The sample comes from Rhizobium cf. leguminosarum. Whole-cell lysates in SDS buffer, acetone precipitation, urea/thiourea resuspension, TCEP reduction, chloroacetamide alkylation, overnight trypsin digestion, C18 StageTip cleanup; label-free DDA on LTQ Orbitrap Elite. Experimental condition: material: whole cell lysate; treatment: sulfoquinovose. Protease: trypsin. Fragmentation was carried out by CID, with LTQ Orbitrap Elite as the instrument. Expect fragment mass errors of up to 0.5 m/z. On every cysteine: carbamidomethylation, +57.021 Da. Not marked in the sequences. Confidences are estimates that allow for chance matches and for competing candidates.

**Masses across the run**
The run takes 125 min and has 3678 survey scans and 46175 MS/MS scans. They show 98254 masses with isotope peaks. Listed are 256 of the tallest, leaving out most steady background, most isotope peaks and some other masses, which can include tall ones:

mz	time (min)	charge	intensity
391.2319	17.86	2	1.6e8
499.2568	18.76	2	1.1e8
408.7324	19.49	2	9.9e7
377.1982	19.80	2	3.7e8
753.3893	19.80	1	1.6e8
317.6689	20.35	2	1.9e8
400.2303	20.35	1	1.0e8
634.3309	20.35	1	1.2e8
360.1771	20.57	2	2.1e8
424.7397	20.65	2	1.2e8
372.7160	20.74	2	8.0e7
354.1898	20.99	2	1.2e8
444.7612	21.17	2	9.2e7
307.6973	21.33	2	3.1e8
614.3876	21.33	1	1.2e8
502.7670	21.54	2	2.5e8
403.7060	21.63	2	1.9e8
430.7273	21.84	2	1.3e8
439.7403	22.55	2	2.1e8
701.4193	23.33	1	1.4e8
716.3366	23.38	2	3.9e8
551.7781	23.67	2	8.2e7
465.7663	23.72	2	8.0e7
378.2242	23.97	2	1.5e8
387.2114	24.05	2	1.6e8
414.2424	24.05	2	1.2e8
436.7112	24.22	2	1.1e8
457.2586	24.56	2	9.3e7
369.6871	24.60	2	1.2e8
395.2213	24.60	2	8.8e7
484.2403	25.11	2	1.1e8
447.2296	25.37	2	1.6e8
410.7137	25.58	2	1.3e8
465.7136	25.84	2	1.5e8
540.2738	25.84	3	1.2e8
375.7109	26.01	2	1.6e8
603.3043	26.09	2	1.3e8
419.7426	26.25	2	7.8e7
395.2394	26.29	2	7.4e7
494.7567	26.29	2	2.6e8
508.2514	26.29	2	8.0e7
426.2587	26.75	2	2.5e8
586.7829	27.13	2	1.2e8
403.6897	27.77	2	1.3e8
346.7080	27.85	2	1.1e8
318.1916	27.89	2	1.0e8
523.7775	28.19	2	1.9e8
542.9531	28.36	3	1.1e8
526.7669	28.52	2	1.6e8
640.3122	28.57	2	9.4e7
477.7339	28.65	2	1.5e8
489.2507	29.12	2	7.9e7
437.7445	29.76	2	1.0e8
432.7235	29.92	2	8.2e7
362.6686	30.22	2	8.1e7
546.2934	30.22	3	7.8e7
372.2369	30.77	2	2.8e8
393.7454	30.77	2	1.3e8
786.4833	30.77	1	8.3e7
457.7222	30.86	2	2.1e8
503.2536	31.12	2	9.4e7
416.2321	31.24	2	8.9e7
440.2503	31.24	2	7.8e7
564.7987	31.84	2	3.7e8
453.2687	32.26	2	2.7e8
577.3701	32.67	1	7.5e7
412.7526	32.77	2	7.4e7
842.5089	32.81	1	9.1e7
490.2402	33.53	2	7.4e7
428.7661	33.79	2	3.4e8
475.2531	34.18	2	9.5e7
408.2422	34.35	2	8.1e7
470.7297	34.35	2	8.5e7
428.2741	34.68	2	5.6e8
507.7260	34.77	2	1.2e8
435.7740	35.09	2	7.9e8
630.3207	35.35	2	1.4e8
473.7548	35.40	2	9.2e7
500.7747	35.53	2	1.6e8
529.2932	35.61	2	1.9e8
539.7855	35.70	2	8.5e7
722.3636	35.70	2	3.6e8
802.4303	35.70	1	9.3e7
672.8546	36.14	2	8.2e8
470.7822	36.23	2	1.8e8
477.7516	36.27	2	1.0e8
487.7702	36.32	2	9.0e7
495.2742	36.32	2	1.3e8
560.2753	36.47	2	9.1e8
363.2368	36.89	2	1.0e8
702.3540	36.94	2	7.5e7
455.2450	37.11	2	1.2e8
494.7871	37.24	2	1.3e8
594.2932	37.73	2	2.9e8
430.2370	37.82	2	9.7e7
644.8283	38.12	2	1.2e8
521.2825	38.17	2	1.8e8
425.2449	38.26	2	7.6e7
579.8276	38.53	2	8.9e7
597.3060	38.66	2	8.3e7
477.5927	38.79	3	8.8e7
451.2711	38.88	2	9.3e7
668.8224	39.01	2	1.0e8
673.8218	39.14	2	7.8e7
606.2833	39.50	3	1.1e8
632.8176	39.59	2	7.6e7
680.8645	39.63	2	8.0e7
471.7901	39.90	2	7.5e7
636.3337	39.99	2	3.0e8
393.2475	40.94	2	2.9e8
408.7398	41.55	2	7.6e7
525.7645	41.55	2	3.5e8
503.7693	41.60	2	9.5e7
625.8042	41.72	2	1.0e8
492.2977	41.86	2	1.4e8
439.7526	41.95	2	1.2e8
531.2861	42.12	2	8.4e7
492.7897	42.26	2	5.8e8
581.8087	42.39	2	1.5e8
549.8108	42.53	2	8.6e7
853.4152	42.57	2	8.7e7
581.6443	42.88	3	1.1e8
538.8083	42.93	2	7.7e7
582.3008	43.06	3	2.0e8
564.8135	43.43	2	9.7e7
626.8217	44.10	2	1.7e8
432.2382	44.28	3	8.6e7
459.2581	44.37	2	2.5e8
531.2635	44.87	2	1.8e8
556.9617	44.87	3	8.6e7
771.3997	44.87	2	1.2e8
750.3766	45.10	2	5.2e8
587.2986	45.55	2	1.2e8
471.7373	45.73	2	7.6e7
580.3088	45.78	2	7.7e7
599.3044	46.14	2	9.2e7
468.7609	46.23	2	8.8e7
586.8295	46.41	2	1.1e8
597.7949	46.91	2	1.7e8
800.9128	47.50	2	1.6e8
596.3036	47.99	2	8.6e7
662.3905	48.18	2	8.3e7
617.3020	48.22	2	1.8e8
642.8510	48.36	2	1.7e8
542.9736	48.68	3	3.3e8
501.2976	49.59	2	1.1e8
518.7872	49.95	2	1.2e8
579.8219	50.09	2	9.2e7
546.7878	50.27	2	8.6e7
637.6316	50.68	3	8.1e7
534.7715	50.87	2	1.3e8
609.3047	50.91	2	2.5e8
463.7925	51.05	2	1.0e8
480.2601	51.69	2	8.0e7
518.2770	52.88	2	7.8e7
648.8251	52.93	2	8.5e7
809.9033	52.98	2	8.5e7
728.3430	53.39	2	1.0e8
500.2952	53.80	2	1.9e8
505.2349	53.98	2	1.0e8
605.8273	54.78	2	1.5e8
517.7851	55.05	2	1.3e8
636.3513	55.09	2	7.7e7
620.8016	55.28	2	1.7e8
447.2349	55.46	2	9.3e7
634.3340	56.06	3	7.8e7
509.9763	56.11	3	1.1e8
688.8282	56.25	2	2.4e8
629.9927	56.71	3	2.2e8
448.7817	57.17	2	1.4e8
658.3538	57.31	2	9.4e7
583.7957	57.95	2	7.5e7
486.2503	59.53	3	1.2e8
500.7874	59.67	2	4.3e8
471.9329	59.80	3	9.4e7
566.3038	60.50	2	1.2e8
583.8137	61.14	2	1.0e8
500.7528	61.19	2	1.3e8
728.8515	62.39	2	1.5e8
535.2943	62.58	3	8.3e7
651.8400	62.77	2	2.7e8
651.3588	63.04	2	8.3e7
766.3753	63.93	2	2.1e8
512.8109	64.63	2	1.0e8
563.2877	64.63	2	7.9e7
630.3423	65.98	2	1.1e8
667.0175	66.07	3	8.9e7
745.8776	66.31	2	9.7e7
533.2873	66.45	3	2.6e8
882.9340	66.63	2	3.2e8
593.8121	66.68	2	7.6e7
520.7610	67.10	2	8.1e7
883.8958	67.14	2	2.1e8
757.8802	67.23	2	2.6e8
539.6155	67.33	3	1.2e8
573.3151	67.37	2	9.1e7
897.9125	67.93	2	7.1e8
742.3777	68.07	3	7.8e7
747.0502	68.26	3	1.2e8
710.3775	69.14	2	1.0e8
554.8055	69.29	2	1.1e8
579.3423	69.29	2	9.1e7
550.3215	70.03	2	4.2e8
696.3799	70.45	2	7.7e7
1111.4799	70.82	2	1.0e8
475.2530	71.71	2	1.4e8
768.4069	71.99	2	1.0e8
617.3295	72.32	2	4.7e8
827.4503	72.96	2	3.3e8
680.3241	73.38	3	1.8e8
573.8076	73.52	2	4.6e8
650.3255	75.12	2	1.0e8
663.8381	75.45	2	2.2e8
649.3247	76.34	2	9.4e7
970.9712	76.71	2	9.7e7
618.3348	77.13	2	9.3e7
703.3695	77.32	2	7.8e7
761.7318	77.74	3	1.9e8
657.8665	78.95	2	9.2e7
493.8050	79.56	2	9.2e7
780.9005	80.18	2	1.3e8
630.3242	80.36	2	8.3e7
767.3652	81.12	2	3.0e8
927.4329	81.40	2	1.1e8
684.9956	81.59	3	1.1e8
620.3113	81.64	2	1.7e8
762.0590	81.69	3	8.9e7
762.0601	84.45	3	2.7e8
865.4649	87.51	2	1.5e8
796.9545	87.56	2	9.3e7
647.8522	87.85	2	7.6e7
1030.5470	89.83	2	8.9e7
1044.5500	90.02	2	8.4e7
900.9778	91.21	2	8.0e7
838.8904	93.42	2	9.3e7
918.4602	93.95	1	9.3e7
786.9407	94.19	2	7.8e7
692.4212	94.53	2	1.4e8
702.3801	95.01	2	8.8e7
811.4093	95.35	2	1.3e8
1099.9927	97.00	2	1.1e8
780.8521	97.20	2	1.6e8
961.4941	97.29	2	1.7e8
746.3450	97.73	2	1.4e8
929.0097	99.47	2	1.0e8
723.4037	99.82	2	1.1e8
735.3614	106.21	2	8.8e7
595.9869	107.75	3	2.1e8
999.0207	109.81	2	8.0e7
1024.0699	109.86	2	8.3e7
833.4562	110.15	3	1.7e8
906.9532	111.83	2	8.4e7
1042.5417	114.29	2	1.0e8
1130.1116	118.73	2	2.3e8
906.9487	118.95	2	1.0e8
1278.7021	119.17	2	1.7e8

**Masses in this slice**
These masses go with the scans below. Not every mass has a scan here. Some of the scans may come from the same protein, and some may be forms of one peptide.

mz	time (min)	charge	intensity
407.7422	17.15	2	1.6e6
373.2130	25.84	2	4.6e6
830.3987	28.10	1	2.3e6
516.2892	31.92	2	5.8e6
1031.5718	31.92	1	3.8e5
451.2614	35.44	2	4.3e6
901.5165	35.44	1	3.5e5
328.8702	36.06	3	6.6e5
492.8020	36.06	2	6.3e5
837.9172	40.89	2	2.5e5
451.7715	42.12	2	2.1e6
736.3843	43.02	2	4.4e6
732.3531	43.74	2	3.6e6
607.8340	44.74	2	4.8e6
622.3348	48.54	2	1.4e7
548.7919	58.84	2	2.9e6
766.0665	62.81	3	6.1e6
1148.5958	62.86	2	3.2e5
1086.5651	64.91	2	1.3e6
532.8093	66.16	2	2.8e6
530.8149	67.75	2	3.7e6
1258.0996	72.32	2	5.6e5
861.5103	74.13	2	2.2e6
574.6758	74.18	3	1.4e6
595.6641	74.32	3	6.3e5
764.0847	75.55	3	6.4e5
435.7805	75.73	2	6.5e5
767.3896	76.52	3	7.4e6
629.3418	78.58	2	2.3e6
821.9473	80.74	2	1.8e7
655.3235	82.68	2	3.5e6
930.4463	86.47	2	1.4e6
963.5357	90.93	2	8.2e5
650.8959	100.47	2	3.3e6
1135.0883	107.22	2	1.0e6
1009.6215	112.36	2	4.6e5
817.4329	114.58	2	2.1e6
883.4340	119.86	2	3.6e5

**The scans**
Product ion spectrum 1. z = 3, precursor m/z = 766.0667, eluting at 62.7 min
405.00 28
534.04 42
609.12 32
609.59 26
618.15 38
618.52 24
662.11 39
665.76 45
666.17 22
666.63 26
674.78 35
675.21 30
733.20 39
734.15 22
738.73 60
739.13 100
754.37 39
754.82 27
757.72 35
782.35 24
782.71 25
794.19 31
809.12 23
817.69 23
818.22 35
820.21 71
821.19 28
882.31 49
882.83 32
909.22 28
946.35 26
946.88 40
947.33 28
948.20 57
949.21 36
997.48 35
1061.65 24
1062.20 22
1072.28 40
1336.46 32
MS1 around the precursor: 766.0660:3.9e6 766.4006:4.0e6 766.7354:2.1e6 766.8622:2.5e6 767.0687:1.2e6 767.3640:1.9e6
Candidates:
* GRPLPTAAELGATLQSAQETER (very likely)
Identified fragments:
405.00 y3 +TER
534.04 y4 +E
662.11 y5 +Q
733.20 y6 +A
820.21 y7 +S
948.20 y8 +Q
618.15 b13^2
674.78 b14^2 +L
739.13 b15^2 +Q
782.71 b16^2 +S
818.22 b17^2 +A
882.31 b18^2 +Q
946.88 b19^2 +E
997.48 b20^2 +T
1061.65 b21^2 +E
665.76 b14-H2O^2
609.59 b13-H2O^2 or b13-NH3^2
734.15 y6 M+1
821.19 y7 M+1
949.21 y8 M+1

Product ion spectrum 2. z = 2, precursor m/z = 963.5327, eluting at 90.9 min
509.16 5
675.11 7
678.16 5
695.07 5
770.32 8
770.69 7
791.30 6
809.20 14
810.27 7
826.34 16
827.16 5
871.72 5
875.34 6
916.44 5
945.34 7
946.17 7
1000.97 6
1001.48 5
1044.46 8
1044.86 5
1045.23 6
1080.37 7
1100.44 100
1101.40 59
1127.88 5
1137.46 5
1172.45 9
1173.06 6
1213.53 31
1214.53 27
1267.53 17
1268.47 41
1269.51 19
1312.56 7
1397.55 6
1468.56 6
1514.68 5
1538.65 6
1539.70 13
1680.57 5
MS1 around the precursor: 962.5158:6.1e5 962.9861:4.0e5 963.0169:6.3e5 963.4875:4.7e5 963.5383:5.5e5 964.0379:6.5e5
Candidates:
* NLLADSVLPGASISVNVTR (very likely)
Identified fragments:
675.11 y6
875.34 y8 +SI
1100.44 y11 +PGA
1213.53 y12 +L
1312.56 y13 +V
1514.68 y15 +DS
826.34 b8
770.32 y7-H2O
509.16 b5-H2O
809.20 b8-NH3
810.27 b8-NH3 M+1
827.16 b8 M+1
1101.40 y11 M+1
1214.53 y12 M+1

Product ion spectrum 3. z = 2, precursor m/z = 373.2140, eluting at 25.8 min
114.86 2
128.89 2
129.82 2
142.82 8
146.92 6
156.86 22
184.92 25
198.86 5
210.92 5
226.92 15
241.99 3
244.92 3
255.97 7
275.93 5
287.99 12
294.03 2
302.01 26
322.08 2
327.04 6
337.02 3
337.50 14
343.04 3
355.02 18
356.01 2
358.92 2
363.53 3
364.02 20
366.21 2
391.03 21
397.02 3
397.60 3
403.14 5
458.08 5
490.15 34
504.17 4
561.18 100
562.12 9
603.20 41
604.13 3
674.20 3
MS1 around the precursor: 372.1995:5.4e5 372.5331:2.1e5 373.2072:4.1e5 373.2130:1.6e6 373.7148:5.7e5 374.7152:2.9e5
Candidates:
* AAISDLR (likely)
* AALSDLR (long shot)
Leucine and isoleucine cannot be told apart here.
Identified fragments (top candidate):
287.99 y2 +LR
403.14 y3 +D
490.15 y4 +S
603.20 y5 +I
302.01 y5^2
674.20 y6 +A
337.50 y6^2
142.82 b2 +AA
255.97 b3 +I
343.04 b4 +S
458.08 b5 +D
364.02 precursor-H2O^2
604.13 y5 M+1

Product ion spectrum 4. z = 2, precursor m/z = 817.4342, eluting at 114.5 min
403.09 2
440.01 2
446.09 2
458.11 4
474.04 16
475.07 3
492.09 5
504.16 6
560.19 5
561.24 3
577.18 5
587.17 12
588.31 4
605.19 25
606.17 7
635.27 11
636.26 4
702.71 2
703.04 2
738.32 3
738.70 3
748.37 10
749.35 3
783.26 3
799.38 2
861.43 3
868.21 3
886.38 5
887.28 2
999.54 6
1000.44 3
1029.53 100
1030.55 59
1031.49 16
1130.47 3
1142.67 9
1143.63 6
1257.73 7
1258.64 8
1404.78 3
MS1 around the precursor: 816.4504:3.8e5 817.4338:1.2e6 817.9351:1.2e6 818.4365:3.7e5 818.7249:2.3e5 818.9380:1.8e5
Candidates:
* SAAFDIPALLMTLDR (near certain)
Identified fragments:
403.09 y3 +LDR
504.16 y4 +T
635.27 y5 +M
748.37 y6 +L
861.43 y7 +L
1029.53 y9 +PA
1142.67 y10 +I
1257.73 y11 +D
1404.78 y12 +F
703.04 y12^2
738.32 y13^2 +A
492.09 b5
605.19 b6 +I
886.38 b9 +PAL
999.54 b10 +L
1130.47 b11 +M
474.04 b5-H2O
587.17 b6-H2O
577.18 a6
475.07 b5-H2O M+1
588.31 b6-H2O M+1
606.17 b6 M+1
636.26 y5 M+1
749.35 y6 M+1
887.28 b9 M+1
1000.44 b10 M+1
1030.55 y9 M+1
1143.63 y10 M+1

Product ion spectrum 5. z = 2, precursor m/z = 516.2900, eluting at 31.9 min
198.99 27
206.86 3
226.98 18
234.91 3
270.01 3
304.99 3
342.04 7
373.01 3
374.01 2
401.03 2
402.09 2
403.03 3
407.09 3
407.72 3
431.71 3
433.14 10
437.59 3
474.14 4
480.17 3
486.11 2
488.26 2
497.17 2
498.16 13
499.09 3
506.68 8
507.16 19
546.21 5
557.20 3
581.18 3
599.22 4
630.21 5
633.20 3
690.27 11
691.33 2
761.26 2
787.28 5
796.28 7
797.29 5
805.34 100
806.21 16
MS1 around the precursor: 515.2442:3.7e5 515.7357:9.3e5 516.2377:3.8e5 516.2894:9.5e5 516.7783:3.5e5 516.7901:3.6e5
Candidates:
* LIDGSLGATGK (near certain)
Identified fragments:
304.99 y3 +TGK
433.14 y5 +GA
546.21 y6 +L
633.20 y7 +S
690.27 y8 +G
805.34 y9 +D
226.98 b2 +LI
342.04 b3 +D
486.11 b5 +GS
599.22 b6 +L
787.28 y9-H2O
581.18 b6-H2O
198.99 a2
507.16 precursor-H2O^2
691.33 y8 M+1
806.21 y9 M+1

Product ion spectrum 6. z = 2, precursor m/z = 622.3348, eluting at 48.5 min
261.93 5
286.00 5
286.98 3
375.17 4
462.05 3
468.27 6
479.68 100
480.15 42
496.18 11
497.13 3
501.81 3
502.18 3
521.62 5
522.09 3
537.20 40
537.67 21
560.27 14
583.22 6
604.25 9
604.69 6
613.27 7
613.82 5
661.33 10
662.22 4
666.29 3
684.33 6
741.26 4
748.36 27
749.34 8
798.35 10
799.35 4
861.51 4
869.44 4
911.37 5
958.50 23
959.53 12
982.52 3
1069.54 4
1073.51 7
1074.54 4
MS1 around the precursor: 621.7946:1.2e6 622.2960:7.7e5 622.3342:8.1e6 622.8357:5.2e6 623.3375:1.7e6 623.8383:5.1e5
Candidates:
* GLDPISTGQLSR (near certain)
Identified fragments:
375.17 y3 +LSR
560.27 y5 +GQ
661.33 y6 +T
748.36 y7 +S
861.51 y8 +I
958.50 y9 +P
479.68 y9^2
1073.51 y10 +D
537.20 y10^2
286.00 b3 +GLD
496.18 b5 +PI
583.22 b6 +S
684.33 b7 +T
741.26 b8 +G
869.44 b9 +Q
982.52 b10 +L
1069.54 b11 +S
666.29 b7-H2O
468.27 a5
613.27 precursor-H2O^2
497.13 b5 M+1
662.22 y6 M+1
749.34 y7 M+1
959.53 y9 M+1
1074.54 y10 M+1

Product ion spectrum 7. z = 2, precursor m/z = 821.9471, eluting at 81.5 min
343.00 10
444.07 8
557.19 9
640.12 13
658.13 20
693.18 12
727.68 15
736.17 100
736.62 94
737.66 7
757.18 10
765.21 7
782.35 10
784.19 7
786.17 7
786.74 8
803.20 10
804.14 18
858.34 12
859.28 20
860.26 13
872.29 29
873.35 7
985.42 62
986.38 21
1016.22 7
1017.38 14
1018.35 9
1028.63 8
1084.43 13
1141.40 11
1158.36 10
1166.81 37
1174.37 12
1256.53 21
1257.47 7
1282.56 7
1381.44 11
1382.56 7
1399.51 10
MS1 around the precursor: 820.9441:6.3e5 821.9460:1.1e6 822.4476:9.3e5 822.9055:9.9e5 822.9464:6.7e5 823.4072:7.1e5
Candidates: none found

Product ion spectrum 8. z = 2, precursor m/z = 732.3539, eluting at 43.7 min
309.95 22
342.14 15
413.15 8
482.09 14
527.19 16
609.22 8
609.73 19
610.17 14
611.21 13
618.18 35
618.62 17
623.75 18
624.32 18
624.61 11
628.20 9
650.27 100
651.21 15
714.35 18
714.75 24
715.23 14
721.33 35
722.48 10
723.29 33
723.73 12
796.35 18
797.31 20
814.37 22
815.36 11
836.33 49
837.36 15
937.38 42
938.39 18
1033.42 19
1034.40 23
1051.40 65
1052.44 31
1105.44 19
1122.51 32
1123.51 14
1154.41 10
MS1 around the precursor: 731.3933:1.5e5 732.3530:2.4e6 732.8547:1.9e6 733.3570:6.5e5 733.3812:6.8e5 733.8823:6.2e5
Candidates:
* LDIANTDAPAGDYK (near certain)
Identified fragments:
482.09 y4
650.27 y6 +PA
721.33 y7 +A
836.33 y8 +D
937.38 y9 +T
1051.40 y10 +N
1122.51 y11 +A
618.18 y12^2 +I
342.14 b3 +LDI
413.15 b4 +A
527.19 b5 +N
628.20 b6 +T
814.37 b8 +DA
1154.41 b12
1033.42 y10-H2O
1034.40 y10-NH3
1105.44 y11-NH3
796.35 b8-H2O
797.31 b8-NH3
723.29 precursor-H2O^2
651.21 y6 M+1
722.48 y7 M+1
815.36 b8 M+1
837.36 y8 M+1
938.39 y9 M+1
1052.44 y10 M+1
1123.51 y11 M+1

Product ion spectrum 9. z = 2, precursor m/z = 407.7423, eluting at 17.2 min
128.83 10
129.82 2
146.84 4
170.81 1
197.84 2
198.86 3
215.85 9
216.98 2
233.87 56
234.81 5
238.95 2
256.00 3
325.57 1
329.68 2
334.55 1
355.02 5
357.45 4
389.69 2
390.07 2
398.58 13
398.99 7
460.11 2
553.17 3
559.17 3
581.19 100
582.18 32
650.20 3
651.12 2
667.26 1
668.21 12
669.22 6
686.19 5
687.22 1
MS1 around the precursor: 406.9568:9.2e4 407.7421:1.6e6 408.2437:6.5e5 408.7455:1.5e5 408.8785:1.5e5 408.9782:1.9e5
Candidates:
* VRVPESK (very likely)
Identified fragments:
146.84 y1 +K
233.87 y2 +S
460.11 y4 +PE
559.17 y5 +V
256.00 b2 +VR
355.02 b3 +V
581.19 b5 +PE
668.21 b6 +S
128.83 y1-H2O
215.85 y2-H2O
238.95 b2-NH3
650.20 b6-H2O
553.17 a5
398.58 precursor-H2O^2
582.18 b5 M+1
669.22 b6 M+1

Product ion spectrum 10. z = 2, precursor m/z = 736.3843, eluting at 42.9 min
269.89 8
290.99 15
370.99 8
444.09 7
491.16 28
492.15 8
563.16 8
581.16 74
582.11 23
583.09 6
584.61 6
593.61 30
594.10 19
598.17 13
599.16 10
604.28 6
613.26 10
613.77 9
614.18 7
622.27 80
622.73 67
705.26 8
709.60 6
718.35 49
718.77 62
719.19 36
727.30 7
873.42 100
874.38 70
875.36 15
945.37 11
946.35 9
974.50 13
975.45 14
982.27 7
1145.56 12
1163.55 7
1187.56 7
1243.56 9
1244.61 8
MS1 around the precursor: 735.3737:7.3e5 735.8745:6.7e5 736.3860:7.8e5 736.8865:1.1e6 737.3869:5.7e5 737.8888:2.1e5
Candidates:
* EVGPDTPATITVSGK (near certain)
Identified fragments:
290.99 y3 +SGK
491.16 y5 +TV
604.28 y6 +I
705.26 y7 +T
873.42 y9 +PA
974.50 y10 +T
593.61 y12^2 +PD
1243.56 y13 +G
622.27 y13^2
599.16 b6
613.26 y13-H2O^2
581.16 b6-H2O
1163.55 b12-H2O
727.30 precursor-H2O^2
492.15 y5 M+1
582.11 b6-H2O M+1
874.38 y9 M+1
1244.61 y13 M+1

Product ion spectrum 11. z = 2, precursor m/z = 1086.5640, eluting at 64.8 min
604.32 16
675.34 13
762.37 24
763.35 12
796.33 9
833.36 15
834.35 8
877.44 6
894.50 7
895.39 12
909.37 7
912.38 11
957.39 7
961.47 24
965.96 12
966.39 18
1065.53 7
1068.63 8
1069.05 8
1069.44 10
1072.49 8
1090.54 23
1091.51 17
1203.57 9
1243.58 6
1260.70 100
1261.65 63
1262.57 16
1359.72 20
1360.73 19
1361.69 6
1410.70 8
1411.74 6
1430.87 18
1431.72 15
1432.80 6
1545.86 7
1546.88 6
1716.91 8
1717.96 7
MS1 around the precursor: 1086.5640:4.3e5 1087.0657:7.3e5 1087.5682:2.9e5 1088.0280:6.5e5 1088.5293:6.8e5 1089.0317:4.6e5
Candidates:
* LQLTGNDAVGIEQASASQTIR (near certain)
Identified fragments:
604.32 y5
675.34 y6 +A
762.37 y7 +S
833.36 y8 +A
961.47 y9 +Q
1090.54 y10 +E
1203.57 y11 +I
1260.70 y12 +G
1359.72 y13 +V
1430.87 y14 +A
1545.86 y15 +D
1716.91 y17 +GN
909.37 y18^2 +T
965.96 y19^2 +L
912.38 b9
1410.70 b14
1072.49 y10-H2O
1243.58 y12-NH3
796.33 b8-NH3
894.50 b9-H2O
895.39 b9-NH3
1065.53 b11-NH3
763.35 y7 M+1
834.35 y8 M+1
1091.51 y10 M+1
1261.65 y12 M+1
1360.73 y13 M+1
1411.74 b14 M+1
1431.72 y14 M+1
1546.88 y15 M+1
1717.96 y17 M+1

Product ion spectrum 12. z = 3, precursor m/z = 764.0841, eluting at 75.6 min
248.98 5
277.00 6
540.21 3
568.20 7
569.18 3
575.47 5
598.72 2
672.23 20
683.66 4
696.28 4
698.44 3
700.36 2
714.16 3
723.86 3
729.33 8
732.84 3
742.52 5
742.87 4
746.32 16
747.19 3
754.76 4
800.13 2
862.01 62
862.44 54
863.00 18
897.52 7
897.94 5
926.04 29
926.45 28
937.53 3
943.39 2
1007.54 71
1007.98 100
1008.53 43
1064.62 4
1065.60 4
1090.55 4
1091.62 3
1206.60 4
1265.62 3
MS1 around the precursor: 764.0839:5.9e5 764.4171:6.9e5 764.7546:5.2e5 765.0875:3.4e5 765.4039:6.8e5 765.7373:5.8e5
Candidates:
* YLYGAPAAGLTLEGDVVVKPTR (very likely)
Identified fragments:
714.16 y13^2
742.52 y14^2 +G
862.01 y17^2 +PAA
897.52 y18^2 +A
926.04 y19^2 +G
1007.54 y20^2 +Y
672.23 y20^3
277.00 b2 +YL
568.20 b5 +YGA
569.18 b5 M+1

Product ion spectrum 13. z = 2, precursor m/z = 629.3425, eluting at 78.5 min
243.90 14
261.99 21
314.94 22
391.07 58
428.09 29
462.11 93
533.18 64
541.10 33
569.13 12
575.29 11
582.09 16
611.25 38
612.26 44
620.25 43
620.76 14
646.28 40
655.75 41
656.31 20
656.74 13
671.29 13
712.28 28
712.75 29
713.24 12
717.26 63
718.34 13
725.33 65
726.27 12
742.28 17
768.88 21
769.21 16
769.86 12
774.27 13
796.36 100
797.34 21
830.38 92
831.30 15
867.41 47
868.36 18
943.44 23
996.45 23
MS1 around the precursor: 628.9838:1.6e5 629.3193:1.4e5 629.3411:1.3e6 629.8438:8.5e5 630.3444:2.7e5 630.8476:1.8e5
Candidates:
* DGAAILALAAESR (near certain)
Identified fragments:
261.99 y2 +SR
391.07 y3 +E
462.11 y4 +A
533.18 y5 +A
646.28 y6 +L
717.26 y7 +A
830.38 y8 +L
943.44 y9 +I
243.90 b3 +DGA
314.94 b4 +A
428.09 b5 +I
541.10 b6 +L
612.26 b7 +A
725.33 b8 +L
796.36 b9 +A
867.41 b10 +A
996.45 b11 +E
620.25 precursor-H2O^2
718.34 y7 M+1
726.27 b8 M+1
797.34 b9 M+1
831.30 y8 M+1
868.36 b10 M+1

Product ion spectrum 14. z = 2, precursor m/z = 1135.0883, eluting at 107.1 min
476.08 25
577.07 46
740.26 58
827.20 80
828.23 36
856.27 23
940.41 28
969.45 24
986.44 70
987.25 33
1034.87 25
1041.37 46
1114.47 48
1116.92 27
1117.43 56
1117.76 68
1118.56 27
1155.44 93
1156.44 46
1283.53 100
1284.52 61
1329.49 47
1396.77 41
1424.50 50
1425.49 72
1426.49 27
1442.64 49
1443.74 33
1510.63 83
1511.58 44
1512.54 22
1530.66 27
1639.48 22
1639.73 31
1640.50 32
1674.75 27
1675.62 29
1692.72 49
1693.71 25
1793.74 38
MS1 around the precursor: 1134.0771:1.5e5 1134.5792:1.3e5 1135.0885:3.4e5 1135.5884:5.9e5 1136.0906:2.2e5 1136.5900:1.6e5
Candidates:
* AFVQALENLQNTLSYTTDIK (near certain)
Identified fragments:
476.08 y4
577.07 y5 +T
740.26 y6 +Y
827.20 y7 +S
940.41 y8 +L
1041.37 y9 +T
1155.44 y10 +N
1283.53 y11 +Q
1396.77 y12 +L
1510.63 y13 +N
1639.73 y14 +E
986.44 b9
1114.47 b10 +Q
1329.49 b12 +NT
1442.64 b13 +L
1692.72 b15 +SY
1793.74 b16 +T
856.27 b8-NH3
969.45 b9-NH3
1674.75 b15-H2O
828.23 y7 M+1
987.25 b9 M+1
1156.44 y10 M+1
1284.52 y11 M+1
1443.74 b13 M+1
1511.58 y13 M+1
1675.62 b15-H2O M+1
1693.71 b15 M+1

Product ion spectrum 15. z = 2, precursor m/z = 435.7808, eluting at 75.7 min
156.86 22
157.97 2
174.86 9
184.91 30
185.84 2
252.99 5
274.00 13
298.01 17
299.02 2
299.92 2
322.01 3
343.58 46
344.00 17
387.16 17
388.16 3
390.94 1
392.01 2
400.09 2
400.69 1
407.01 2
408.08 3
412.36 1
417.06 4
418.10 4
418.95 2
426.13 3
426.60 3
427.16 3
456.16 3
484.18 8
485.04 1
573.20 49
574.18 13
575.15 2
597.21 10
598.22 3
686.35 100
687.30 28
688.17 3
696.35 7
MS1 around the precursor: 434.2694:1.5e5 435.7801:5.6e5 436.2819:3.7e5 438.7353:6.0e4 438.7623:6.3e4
Candidates:
* AILWLVR (very likely)
Identified fragments:
174.86 y1 +R
274.00 y2 +V
387.16 y3 +L
573.20 y4 +W
686.35 y5 +L
343.58 y5^2
184.91 b2 +AI
298.01 b3 +L
484.18 b4 +W
597.21 b5 +L
696.35 b6 +V
456.16 a4
156.86 a2 or y1-H2O
426.60 precursor-H2O^2
388.16 y3 M+1
485.04 b4 M+1
574.18 y4 M+1
598.22 b5 M+1
687.30 y5 M+1

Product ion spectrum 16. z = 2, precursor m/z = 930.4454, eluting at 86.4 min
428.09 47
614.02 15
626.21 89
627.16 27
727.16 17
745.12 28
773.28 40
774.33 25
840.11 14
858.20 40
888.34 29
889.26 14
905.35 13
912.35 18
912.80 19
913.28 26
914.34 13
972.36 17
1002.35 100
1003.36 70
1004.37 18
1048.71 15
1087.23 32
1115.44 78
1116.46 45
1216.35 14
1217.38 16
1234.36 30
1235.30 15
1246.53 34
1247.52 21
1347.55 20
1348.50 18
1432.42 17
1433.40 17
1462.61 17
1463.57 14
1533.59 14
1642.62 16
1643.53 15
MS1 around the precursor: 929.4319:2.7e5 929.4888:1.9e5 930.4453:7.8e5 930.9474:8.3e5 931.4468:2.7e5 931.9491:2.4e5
Candidates:
* YYADTMINDFPTPLAK (near certain)
Identified fragments:
428.09 y4
626.21 y6 +PT
773.28 y7 +F
888.34 y8 +D
1002.35 y9 +N
1115.44 y10 +I
1246.53 y11 +M
1347.55 y12 +T
1462.61 y13 +D
1533.59 y14 +A
614.02 b5
745.12 b6 +M
858.20 b7 +I
972.36 b8 +N
1087.23 b9 +D
1234.36 b10 +F
1432.42 b12 +PT
1642.62 b14 +PL
727.16 b6-H2O
840.11 b7-H2O
1216.35 b10-H2O
1217.38 b10-NH3
627.16 y6 M+1
774.33 y7 M+1
889.26 y8 M+1
1003.36 y9 M+1
1116.46 y10 M+1
1235.30 b10 M+1
1247.52 y11 M+1
1348.50 y12 M+1
1433.40 b12 M+1
1463.57 y13 M+1
1643.53 b14 M+1

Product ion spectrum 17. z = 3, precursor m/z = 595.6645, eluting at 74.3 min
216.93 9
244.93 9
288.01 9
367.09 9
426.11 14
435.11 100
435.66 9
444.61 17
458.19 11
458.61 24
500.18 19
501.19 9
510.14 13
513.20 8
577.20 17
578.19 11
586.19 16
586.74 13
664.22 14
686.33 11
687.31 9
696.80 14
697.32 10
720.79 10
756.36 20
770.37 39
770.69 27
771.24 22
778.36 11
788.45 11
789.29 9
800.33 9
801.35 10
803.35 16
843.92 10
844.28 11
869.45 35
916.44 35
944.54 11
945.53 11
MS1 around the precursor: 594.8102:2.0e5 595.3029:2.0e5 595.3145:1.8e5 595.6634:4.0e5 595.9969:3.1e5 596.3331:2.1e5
Candidates:
* AVHGAGFYLPGSGLIAVR (very likely)
Identified fragments:
458.19 y4
869.45 y9
435.11 y9^2
803.35 b8
916.44 b9 +L
458.61 b9^2
664.22 b14^2
720.79 b15^2 +I
756.36 b16^2 +A

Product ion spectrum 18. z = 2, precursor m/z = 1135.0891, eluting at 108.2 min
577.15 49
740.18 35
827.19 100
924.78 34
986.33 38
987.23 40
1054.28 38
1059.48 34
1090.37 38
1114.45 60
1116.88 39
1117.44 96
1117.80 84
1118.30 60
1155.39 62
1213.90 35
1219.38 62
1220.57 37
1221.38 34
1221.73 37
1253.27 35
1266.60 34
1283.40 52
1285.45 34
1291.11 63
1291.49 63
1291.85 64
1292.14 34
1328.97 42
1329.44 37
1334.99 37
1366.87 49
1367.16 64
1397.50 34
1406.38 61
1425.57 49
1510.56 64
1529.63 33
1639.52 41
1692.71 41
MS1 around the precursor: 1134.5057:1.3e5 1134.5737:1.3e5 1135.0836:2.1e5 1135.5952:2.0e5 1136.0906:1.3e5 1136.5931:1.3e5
The same precursor as scan 14. Shared peaks include that scan's b15, y5, y6, y7, y10, y11, y13 and y14.
Candidates:
* AFVQALENLQNTLSYTTDIK (very likely)
Identified fragments:
577.15 y5
740.18 y6 +Y
827.19 y7 +S
1155.39 y10 +NTL
1283.40 y11 +Q
1510.56 y13 +NL
1639.52 y14 +E
986.33 b9
1114.45 b10 +Q
1329.44 b12 +NT
1529.63 b14 +LS
1692.71 b15 +Y

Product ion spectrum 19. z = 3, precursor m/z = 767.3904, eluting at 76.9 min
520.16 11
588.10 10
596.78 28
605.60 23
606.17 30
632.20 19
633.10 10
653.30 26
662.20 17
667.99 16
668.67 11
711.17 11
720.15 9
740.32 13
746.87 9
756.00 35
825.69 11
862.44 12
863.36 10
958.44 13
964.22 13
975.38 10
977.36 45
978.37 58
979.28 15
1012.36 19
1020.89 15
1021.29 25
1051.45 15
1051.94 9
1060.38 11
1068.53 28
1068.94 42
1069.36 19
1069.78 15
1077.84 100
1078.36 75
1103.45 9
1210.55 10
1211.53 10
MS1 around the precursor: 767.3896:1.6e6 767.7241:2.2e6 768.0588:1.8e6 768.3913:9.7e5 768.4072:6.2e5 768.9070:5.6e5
Candidates: no confident match

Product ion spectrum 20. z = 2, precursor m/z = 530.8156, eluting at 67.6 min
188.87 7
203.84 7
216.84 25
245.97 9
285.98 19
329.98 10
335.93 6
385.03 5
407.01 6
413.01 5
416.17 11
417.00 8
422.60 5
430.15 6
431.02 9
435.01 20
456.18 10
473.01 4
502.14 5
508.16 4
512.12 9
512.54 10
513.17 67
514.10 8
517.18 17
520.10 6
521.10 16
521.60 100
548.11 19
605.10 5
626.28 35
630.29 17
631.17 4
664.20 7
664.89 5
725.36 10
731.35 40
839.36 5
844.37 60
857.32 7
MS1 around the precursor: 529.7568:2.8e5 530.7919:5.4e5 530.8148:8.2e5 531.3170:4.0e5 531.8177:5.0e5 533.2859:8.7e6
Candidates:
* SELTLSLIGK (near certain)
Identified fragments:
203.84 y2 +GK
430.15 y4 +LI
517.18 y5 +S
630.29 y6 +L
731.35 y7 +T
844.37 y8 +L
422.60 y8^2
216.84 b2 +SE
329.98 b3 +L
431.02 b4 +T
631.17 b6 +LS
857.32 b8 +LI
413.01 b4-H2O
839.36 b8-H2O
188.87 a2
521.60 precursor-H2O^2

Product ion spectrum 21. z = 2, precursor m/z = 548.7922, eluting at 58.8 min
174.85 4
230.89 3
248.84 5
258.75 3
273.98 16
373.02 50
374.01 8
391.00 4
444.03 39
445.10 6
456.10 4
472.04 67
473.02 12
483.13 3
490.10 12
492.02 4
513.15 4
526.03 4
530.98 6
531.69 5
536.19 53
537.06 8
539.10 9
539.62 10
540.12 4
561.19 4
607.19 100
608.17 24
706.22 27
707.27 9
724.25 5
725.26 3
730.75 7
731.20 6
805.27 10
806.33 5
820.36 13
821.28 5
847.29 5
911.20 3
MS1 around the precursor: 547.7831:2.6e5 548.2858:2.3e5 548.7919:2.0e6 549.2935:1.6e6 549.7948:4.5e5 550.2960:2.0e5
Candidates:
* EFNVAYVVR (near certain)
Identified fragments:
174.85 y1 +R
273.98 y2 +V
536.19 y4 +YV
607.19 y5 +A
820.36 y7 +NV
391.00 b3 +EFN
490.10 b4 +V
561.19 b5 +A
724.25 b6 +Y
472.04 b4-H2O
805.27 b7-H2O
373.02 b3-H2O or y3
706.22 y6 or b6-H2O
539.62 precursor-H2O^2
537.06 y4 M+1
608.17 y5 M+1
821.28 y7 M+1

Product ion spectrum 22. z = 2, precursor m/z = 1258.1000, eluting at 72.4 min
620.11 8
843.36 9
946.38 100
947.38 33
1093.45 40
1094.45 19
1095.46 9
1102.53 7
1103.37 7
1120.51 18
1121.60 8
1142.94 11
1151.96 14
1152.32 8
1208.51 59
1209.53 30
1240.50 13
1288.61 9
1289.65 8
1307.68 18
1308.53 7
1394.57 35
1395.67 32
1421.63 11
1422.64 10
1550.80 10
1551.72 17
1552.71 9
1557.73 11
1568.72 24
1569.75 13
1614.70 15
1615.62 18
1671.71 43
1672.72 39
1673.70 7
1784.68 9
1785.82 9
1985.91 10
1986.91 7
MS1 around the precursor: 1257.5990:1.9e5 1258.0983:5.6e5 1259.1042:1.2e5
Candidates:
* IVSQTSNLGGYSVDFPTQENAMR isolated at M+1 (near certain)
Identified fragments:
620.11 y5
946.38 y8 +PTQ
1093.45 y9 +F
1208.51 y10 +D
1307.68 y11 +V
1394.57 y12 +S
1557.73 y13 +Y
1614.70 y14 +G
1671.71 y15 +G
1784.68 y16 +L
1985.91 y18 +SN
1151.96 y21^2 +SQT
843.36 b8
1120.51 b11 +GGY
1421.63 b14 +SVD
1568.72 b15 +F
1102.53 b11-H2O
1103.37 b11-NH3
1288.61 b13-H2O
1550.80 b15-H2O
1551.72 b15-NH3
947.38 y8 M+1
1094.45 y9 M+1
1121.60 b11 M+1
1209.53 y10 M+1
1308.53 y11 M+1
1395.67 y12 M+1
1422.64 b14 M+1
1552.71 b15-NH3 M+1
1569.75 b15 M+1
1615.62 y14 M+1
1672.72 y15 M+1
1785.82 y16 M+1
1986.91 y18 M+1

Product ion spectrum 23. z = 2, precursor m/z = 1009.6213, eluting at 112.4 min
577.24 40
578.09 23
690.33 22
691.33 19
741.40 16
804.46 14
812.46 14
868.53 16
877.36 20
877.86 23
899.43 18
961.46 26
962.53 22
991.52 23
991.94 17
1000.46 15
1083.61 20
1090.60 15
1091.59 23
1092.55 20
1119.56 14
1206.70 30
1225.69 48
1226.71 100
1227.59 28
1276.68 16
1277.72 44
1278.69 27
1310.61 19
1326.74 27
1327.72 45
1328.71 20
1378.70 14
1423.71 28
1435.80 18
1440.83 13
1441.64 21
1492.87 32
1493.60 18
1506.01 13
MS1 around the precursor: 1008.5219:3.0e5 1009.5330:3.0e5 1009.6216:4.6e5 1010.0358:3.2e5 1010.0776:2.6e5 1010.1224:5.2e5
Candidates:
* AAILGSPVLIAISAPTALAIR (long shot)
* AAILGSPVLIAISAPTALALR (long shot)
Leucine and isoleucine cannot be told apart here.
Identified fragments (top candidate):
741.40 y7
812.46 y8 +A
899.43 y9 +S
1083.61 y11 +AI
1506.01 y15
1119.56 b12
1206.70 b13 +S
1277.72 b14 +A
804.46 b9-H2O
1000.46 precursor-H2O^2
1278.69 b14 M+1

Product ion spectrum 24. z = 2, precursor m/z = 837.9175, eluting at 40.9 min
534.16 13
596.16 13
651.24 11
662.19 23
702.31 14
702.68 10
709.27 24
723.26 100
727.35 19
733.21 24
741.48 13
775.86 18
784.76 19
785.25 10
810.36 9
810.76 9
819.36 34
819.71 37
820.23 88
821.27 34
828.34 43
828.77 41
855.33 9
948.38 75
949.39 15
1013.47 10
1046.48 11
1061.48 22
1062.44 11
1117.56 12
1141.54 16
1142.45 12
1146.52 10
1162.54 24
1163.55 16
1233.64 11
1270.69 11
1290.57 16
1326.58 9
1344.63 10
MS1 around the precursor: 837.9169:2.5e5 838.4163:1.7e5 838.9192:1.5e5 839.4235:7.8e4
Relative to scan 1, this peptide measures about 621.36 Da lighter. The peaks in common include that scan's y4, y5, y6, y7 and y8.
Candidates:
* AAELGATLQSAQETER (near certain)
Identified fragments:
534.16 y4
662.19 y5 +Q
733.21 y6 +A
820.23 y7 +S
948.38 y8 +Q
1061.48 y9 +L
1162.54 y10 +T
1233.64 y11 +A
1290.57 y12 +G
702.31 y13^2 +L
727.35 b8
855.33 b9 +Q
1013.47 b11 +SA
1141.54 b12 +Q
1270.69 b13 +E
596.16 b7-H2O
709.27 b8-H2O
828.77 precursor-H2O^2
821.27 y7 M+1
949.39 y8 M+1
1062.44 y9 M+1
1142.45 b12 M+1
1163.55 y10 M+1

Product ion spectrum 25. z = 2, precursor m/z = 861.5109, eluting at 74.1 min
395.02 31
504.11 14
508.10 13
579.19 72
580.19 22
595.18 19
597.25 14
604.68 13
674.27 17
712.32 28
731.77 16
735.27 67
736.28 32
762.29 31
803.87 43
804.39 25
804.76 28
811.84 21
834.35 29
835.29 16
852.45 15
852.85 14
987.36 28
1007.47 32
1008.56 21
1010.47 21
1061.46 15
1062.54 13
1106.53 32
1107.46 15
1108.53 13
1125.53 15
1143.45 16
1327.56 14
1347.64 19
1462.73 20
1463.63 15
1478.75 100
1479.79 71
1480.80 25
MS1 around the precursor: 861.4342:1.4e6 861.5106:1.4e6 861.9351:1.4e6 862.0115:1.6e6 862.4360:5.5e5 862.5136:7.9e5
Candidates:
* DVIIRDPVVVTASLPK (very likely)
Identified fragments:
1010.47 y10
1125.53 y11 +D
803.87 y15^2
597.25 b5
712.32 b6 +D
1007.47 b9 +PVV
1106.53 b10 +V
1478.75 b14
579.19 b5-H2O
1347.64 b13-H2O
852.45 precursor-H2O^2
1008.56 b9 M+1
1107.46 b10 M+1
1479.79 b14 M+1

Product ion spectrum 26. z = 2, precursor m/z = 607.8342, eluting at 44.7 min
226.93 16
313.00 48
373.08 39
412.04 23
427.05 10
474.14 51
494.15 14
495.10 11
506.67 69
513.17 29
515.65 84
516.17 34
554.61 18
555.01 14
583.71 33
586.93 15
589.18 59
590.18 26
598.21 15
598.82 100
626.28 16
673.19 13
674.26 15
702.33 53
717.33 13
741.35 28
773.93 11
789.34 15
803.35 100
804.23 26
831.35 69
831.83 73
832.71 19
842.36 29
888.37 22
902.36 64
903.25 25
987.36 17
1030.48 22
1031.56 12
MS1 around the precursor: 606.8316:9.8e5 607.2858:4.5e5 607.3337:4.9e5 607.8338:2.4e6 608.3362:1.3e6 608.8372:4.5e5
Candidates:
* ALQVTLDTPEK (near certain)
Identified fragments:
373.08 y3 +PEK
474.14 y4 +T
589.18 y5 +D
702.33 y6 +L
803.35 y7 +T
902.36 y8 +V
1030.48 y9 +Q
515.65 y9^2
313.00 b3 +ALQ
412.04 b4 +V
513.17 b5 +T
626.28 b6 +L
741.35 b7 +D
842.36 b8 +T
598.82 precursor-H2O^2
590.18 y5 M+1
804.23 y7 M+1
903.25 y8 M+1
1031.56 y9 M+1

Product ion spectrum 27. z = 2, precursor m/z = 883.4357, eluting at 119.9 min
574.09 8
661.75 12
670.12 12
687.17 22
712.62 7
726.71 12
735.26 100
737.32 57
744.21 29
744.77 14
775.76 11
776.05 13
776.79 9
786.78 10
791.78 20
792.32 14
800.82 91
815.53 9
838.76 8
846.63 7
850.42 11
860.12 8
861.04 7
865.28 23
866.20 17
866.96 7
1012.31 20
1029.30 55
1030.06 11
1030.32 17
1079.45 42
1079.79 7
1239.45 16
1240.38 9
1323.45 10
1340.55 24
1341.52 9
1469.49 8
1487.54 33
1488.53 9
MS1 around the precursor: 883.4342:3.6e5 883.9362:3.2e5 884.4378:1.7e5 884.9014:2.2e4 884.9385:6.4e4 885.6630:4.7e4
Candidates:
* DTDGNAIDNLPLTFIF (very likely)
Identified fragments:
737.32 y6
850.42 y7 +L
1079.45 y9 +DN
574.09 b6
687.17 b7 +I
1029.30 b10 +DNL
1239.45 b12 +PL
1340.55 b13 +T
1487.54 b14 +F
670.12 b7-NH3
1012.31 b10-NH3
1323.45 b13-NH3
1469.49 b14-H2O
1240.38 b12 M+1
1341.52 b13 M+1
1488.53 b14 M+1

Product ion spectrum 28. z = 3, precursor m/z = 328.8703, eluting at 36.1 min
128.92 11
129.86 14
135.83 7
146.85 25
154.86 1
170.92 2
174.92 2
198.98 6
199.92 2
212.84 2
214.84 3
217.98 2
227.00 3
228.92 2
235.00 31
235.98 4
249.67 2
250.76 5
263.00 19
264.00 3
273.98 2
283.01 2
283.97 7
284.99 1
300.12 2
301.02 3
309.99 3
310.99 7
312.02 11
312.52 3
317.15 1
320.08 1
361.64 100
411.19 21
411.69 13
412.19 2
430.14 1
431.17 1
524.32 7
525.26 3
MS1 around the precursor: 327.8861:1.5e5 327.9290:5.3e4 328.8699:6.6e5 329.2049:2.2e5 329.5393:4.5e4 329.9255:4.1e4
Candidates:
* YVVVIHVR (near certain)
Identified fragments:
411.19 y3 +HVR
524.32 y4 +I
312.02 y5^2 +V
361.64 y6^2 +V
411.69 y7^2 +V
235.00 a2
263.00 b2 or y4^2
525.26 y4 M+1

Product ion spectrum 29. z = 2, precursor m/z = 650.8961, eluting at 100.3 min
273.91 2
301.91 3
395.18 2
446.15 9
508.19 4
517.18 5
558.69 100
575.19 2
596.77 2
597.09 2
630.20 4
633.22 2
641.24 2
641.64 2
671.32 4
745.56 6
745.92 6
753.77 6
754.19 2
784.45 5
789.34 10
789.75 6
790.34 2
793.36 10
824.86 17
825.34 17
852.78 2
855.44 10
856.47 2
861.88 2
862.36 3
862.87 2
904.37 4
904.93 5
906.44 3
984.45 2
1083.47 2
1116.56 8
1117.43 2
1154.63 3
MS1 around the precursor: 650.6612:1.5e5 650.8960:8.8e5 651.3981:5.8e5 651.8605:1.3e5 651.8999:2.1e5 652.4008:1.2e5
Candidates:
* ALPLLYLAEVAK (near certain)
Identified fragments:
446.15 y4
517.18 y5 +A
630.20 y6 +L
793.36 y7 +Y
906.44 y8 +L
1116.56 y10 +PL
558.69 y10^2
395.18 b4
508.19 b5 +L
671.32 b6 +Y
784.45 b7 +L
855.44 b8 +A
984.45 b9 +E
1083.47 b10 +V
1154.63 b11 +A
856.47 b8 M+1
1117.43 y10 M+1

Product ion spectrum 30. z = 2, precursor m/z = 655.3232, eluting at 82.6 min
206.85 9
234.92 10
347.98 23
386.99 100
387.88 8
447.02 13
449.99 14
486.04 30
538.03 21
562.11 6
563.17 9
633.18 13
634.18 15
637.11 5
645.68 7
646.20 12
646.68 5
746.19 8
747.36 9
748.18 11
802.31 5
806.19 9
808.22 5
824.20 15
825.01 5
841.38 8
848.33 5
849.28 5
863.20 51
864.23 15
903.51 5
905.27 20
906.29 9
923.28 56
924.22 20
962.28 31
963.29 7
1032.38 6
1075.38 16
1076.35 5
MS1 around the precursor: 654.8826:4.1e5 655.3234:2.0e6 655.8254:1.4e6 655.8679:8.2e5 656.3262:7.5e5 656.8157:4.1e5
Candidates:
* SFLVDDFVPDR (near certain)
Identified fragments:
386.99 y3 +PDR
486.04 y4 +V
633.18 y5 +F
748.18 y6 +D
863.20 y7 +D
962.28 y8 +V
1075.38 y9 +L
538.03 y9^2
234.92 b2 +SF
347.98 b3 +L
447.02 b4 +V
562.11 b5 +D
824.20 b7 +DF
923.28 b8 +V
806.19 b7-H2O
905.27 b8-H2O
206.85 a2
646.20 precursor-H2O^2
387.88 y3 M+1
825.01 b7 M+1
864.23 y7 M+1
906.29 b8-H2O M+1
924.22 b8 M+1
963.29 y8 M+1
1076.35 y9 M+1

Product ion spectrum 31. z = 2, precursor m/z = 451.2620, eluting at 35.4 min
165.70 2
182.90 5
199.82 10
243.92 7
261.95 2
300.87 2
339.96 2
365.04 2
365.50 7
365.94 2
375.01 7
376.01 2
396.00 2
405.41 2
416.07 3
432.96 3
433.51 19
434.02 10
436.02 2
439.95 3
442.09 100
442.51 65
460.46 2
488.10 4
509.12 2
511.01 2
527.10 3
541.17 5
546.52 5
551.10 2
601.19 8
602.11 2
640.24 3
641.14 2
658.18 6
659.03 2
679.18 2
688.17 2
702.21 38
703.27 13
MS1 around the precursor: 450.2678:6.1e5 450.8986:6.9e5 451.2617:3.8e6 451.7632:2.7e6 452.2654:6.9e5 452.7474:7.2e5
Candidates:
* AQTLLMPK (near certain)
Identified fragments:
243.92 y2 +PK
375.01 y3 +M
488.10 y4 +L
601.19 y5 +L
702.21 y6 +T
199.82 b2 +AQ
300.87 b3 +T
527.10 b5 +LL
658.18 b6 +M
182.90 b2-NH3
396.00 b4-H2O
509.12 b5-H2O
640.24 b6-H2O
442.09 precursor-H2O^2
376.01 y3 M+1
602.11 y5 M+1
659.03 b6 M+1
703.27 y6 M+1

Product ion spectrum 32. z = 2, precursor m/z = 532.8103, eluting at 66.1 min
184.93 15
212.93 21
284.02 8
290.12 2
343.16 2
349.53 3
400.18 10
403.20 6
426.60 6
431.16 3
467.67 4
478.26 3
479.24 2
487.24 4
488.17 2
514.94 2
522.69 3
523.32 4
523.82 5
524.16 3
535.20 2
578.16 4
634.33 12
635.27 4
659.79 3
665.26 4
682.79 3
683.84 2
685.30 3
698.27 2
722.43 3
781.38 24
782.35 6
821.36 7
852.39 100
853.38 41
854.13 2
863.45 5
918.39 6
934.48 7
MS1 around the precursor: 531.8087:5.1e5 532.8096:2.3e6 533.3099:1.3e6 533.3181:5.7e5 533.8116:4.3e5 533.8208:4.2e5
Candidates:
* LVAFFSGPVK (near certain)
Identified fragments:
343.16 y3 +PVK
400.18 y4 +G
487.24 y5 +S
634.33 y6 +F
781.38 y7 +F
852.39 y8 +A
212.93 b2 +LV
284.02 b3 +A
431.16 b4 +F
578.16 b5 +F
665.26 b6 +S
722.43 b7 +G
918.39 b9 +PV
934.48 y9-NH3
184.93 a2
403.20 a4
523.82 precursor-H2O^2
635.27 y6 M+1
782.35 y7 M+1
853.38 y8 M+1

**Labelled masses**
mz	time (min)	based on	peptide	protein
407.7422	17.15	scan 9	VRVPESK	DUF1013 domain-containing protein (A0A7Z0DZW6)
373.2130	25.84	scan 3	AAISDLR (uncertain)	Alpha-2-macroglobulin family protein (A0A7Y2R036), if the peptide is right
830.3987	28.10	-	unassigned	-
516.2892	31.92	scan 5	LIDGSLGATGK	Alpha-2-macroglobulin family protein (A0A7Y2R036)
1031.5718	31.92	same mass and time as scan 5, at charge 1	LIDGSLGATGK	Alpha-2-macroglobulin family protein (A0A7Y2R036)
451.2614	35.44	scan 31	AQTLLMPK	DUF1013 domain-containing protein (A0A7Z0DZW6)
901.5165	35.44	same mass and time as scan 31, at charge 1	AQTLLMPK	DUF1013 domain-containing protein (A0A7Z0DZW6)
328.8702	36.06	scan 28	YVVVIHVR	Alpha-2-macroglobulin family protein (A0A7Y2R036)
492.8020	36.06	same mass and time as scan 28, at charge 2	YVVVIHVR	Alpha-2-macroglobulin family protein (A0A7Y2R036)
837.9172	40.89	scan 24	AAELGATLQSAQETER	DUF1013 domain-containing protein (A0A7Z0DZW6)
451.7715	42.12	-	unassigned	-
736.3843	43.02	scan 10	EVGPDTPATITVSGK	Alpha-2-macroglobulin family protein (A0A7Y2R036)
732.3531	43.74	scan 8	LDIANTDAPAGDYK	Alpha-2-macroglobulin family protein (A0A7Y2R036)
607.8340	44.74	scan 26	ALQVTLDTPEK	Alpha-2-macroglobulin family protein (A0A7Y2R036)
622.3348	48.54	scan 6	GLDPISTGQLSR	DUF1013 domain-containing protein (A0A7Z0DZW6)
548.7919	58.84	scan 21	EFNVAYVVR	Alpha-2-macroglobulin family protein (A0A7Y2R036)
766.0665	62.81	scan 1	GRPLPTAAELGATLQSAQETER	DUF1013 domain-containing protein (A0A7Z0DZW6)
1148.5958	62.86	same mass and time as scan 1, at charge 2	GRPLPTAAELGATLQSAQETER	DUF1013 domain-containing protein (A0A7Z0DZW6)
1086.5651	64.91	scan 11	LQLTGNDAVGIEQASASQTIR	Alpha-2-macroglobulin family protein (A0A7Y2R036)
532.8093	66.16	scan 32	LVAFFSGPVK	Alpha-2-macroglobulin family protein (A0A7Y2R036)
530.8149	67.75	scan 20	SELTLSLIGK	Alpha-2-macroglobulin family protein (A0A7Y2R036)
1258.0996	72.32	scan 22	IVSQTSNLGGYSVDFPTQENAMR isolated at M+1	Alpha-2-macroglobulin family protein (A0A7Y2R036)
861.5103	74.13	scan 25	DVIIRDPVVVTASLPK	Alpha-2-macroglobulin family protein (A0A7Y2R036)
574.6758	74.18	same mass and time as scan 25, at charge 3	DVIIRDPVVVTASLPK	Alpha-2-macroglobulin family protein (A0A7Y2R036)
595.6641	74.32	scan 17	AVHGAGFYLPGSGLIAVR	fdhD
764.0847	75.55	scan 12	YLYGAPAAGLTLEGDVVVKPTR	Alpha-2-macroglobulin family protein (A0A7Y2R036)
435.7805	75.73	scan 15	AILWLVR	DUF1013 domain-containing protein (A0A7Z0DZW6)
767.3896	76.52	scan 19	unassigned	-
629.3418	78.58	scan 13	DGAAILALAAESR	Alpha-2-macroglobulin family protein (A0A7Y2R036)
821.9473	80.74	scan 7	unassigned	-
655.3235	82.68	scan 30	SFLVDDFVPDR	Alpha-2-macroglobulin family protein (A0A7Y2R036)
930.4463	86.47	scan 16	YYADTMINDFPTPLAK	Alpha-2-macroglobulin family protein (A0A7Y2R036)
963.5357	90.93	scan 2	NLLADSVLPGASISVNVTR	Alpha-2-macroglobulin family protein (A0A7Y2R036)
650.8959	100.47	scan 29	ALPLLYLAEVAK	Alpha-2-macroglobulin family protein (A0A7Y2R036)
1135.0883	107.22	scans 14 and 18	AFVQALENLQNTLSYTTDIK	Alpha-2-macroglobulin family protein (A0A7Y2R036)
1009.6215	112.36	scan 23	AAILGSPVLIAISAPTALAIR (only a guess)	fdhD, if the peptide is right
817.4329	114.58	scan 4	SAAFDIPALLMTLDR	Alpha-2-macroglobulin family protein (A0A7Y2R036)
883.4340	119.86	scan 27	DTDGNAIDNLPLTFIF	Alpha-2-macroglobulin family protein (A0A7Y2R036)

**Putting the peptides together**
- Scans 1, 6, 9, 15, 24 and 31: 6 peptides of DUF1013 domain-containing protein (GGI64_003262, A0A7Z0DZW6, Rhizobium leguminosarum). These scans cover residues 2-9, 51-62, 83-89, 107-113 and 174-195 of its 235 residues.
- Scans 2, 4, 5, 8, 10, 11, 12, 13, 14, 16, 18, 20, 21, 22, 25, 26, 27, 28, 29, 30 and 32: 20 peptides of Alpha-2-macroglobulin family protein (HLI17_00645, A0A7Y2R036, Rhizobium laguerreae). These scans cover residues 619-634, 645-667, 687-697, 708-744, 1050-1060, 1125-1135, 1156-1165, 1203-1218, 1230-1264, 1271-1280, 1333-1366, 1379-1390, 1455-1474, 1500-1515, 1563-1575, 1703-1710 and 1776-1784 of its 1822 residues. Scan 3 may belong here too.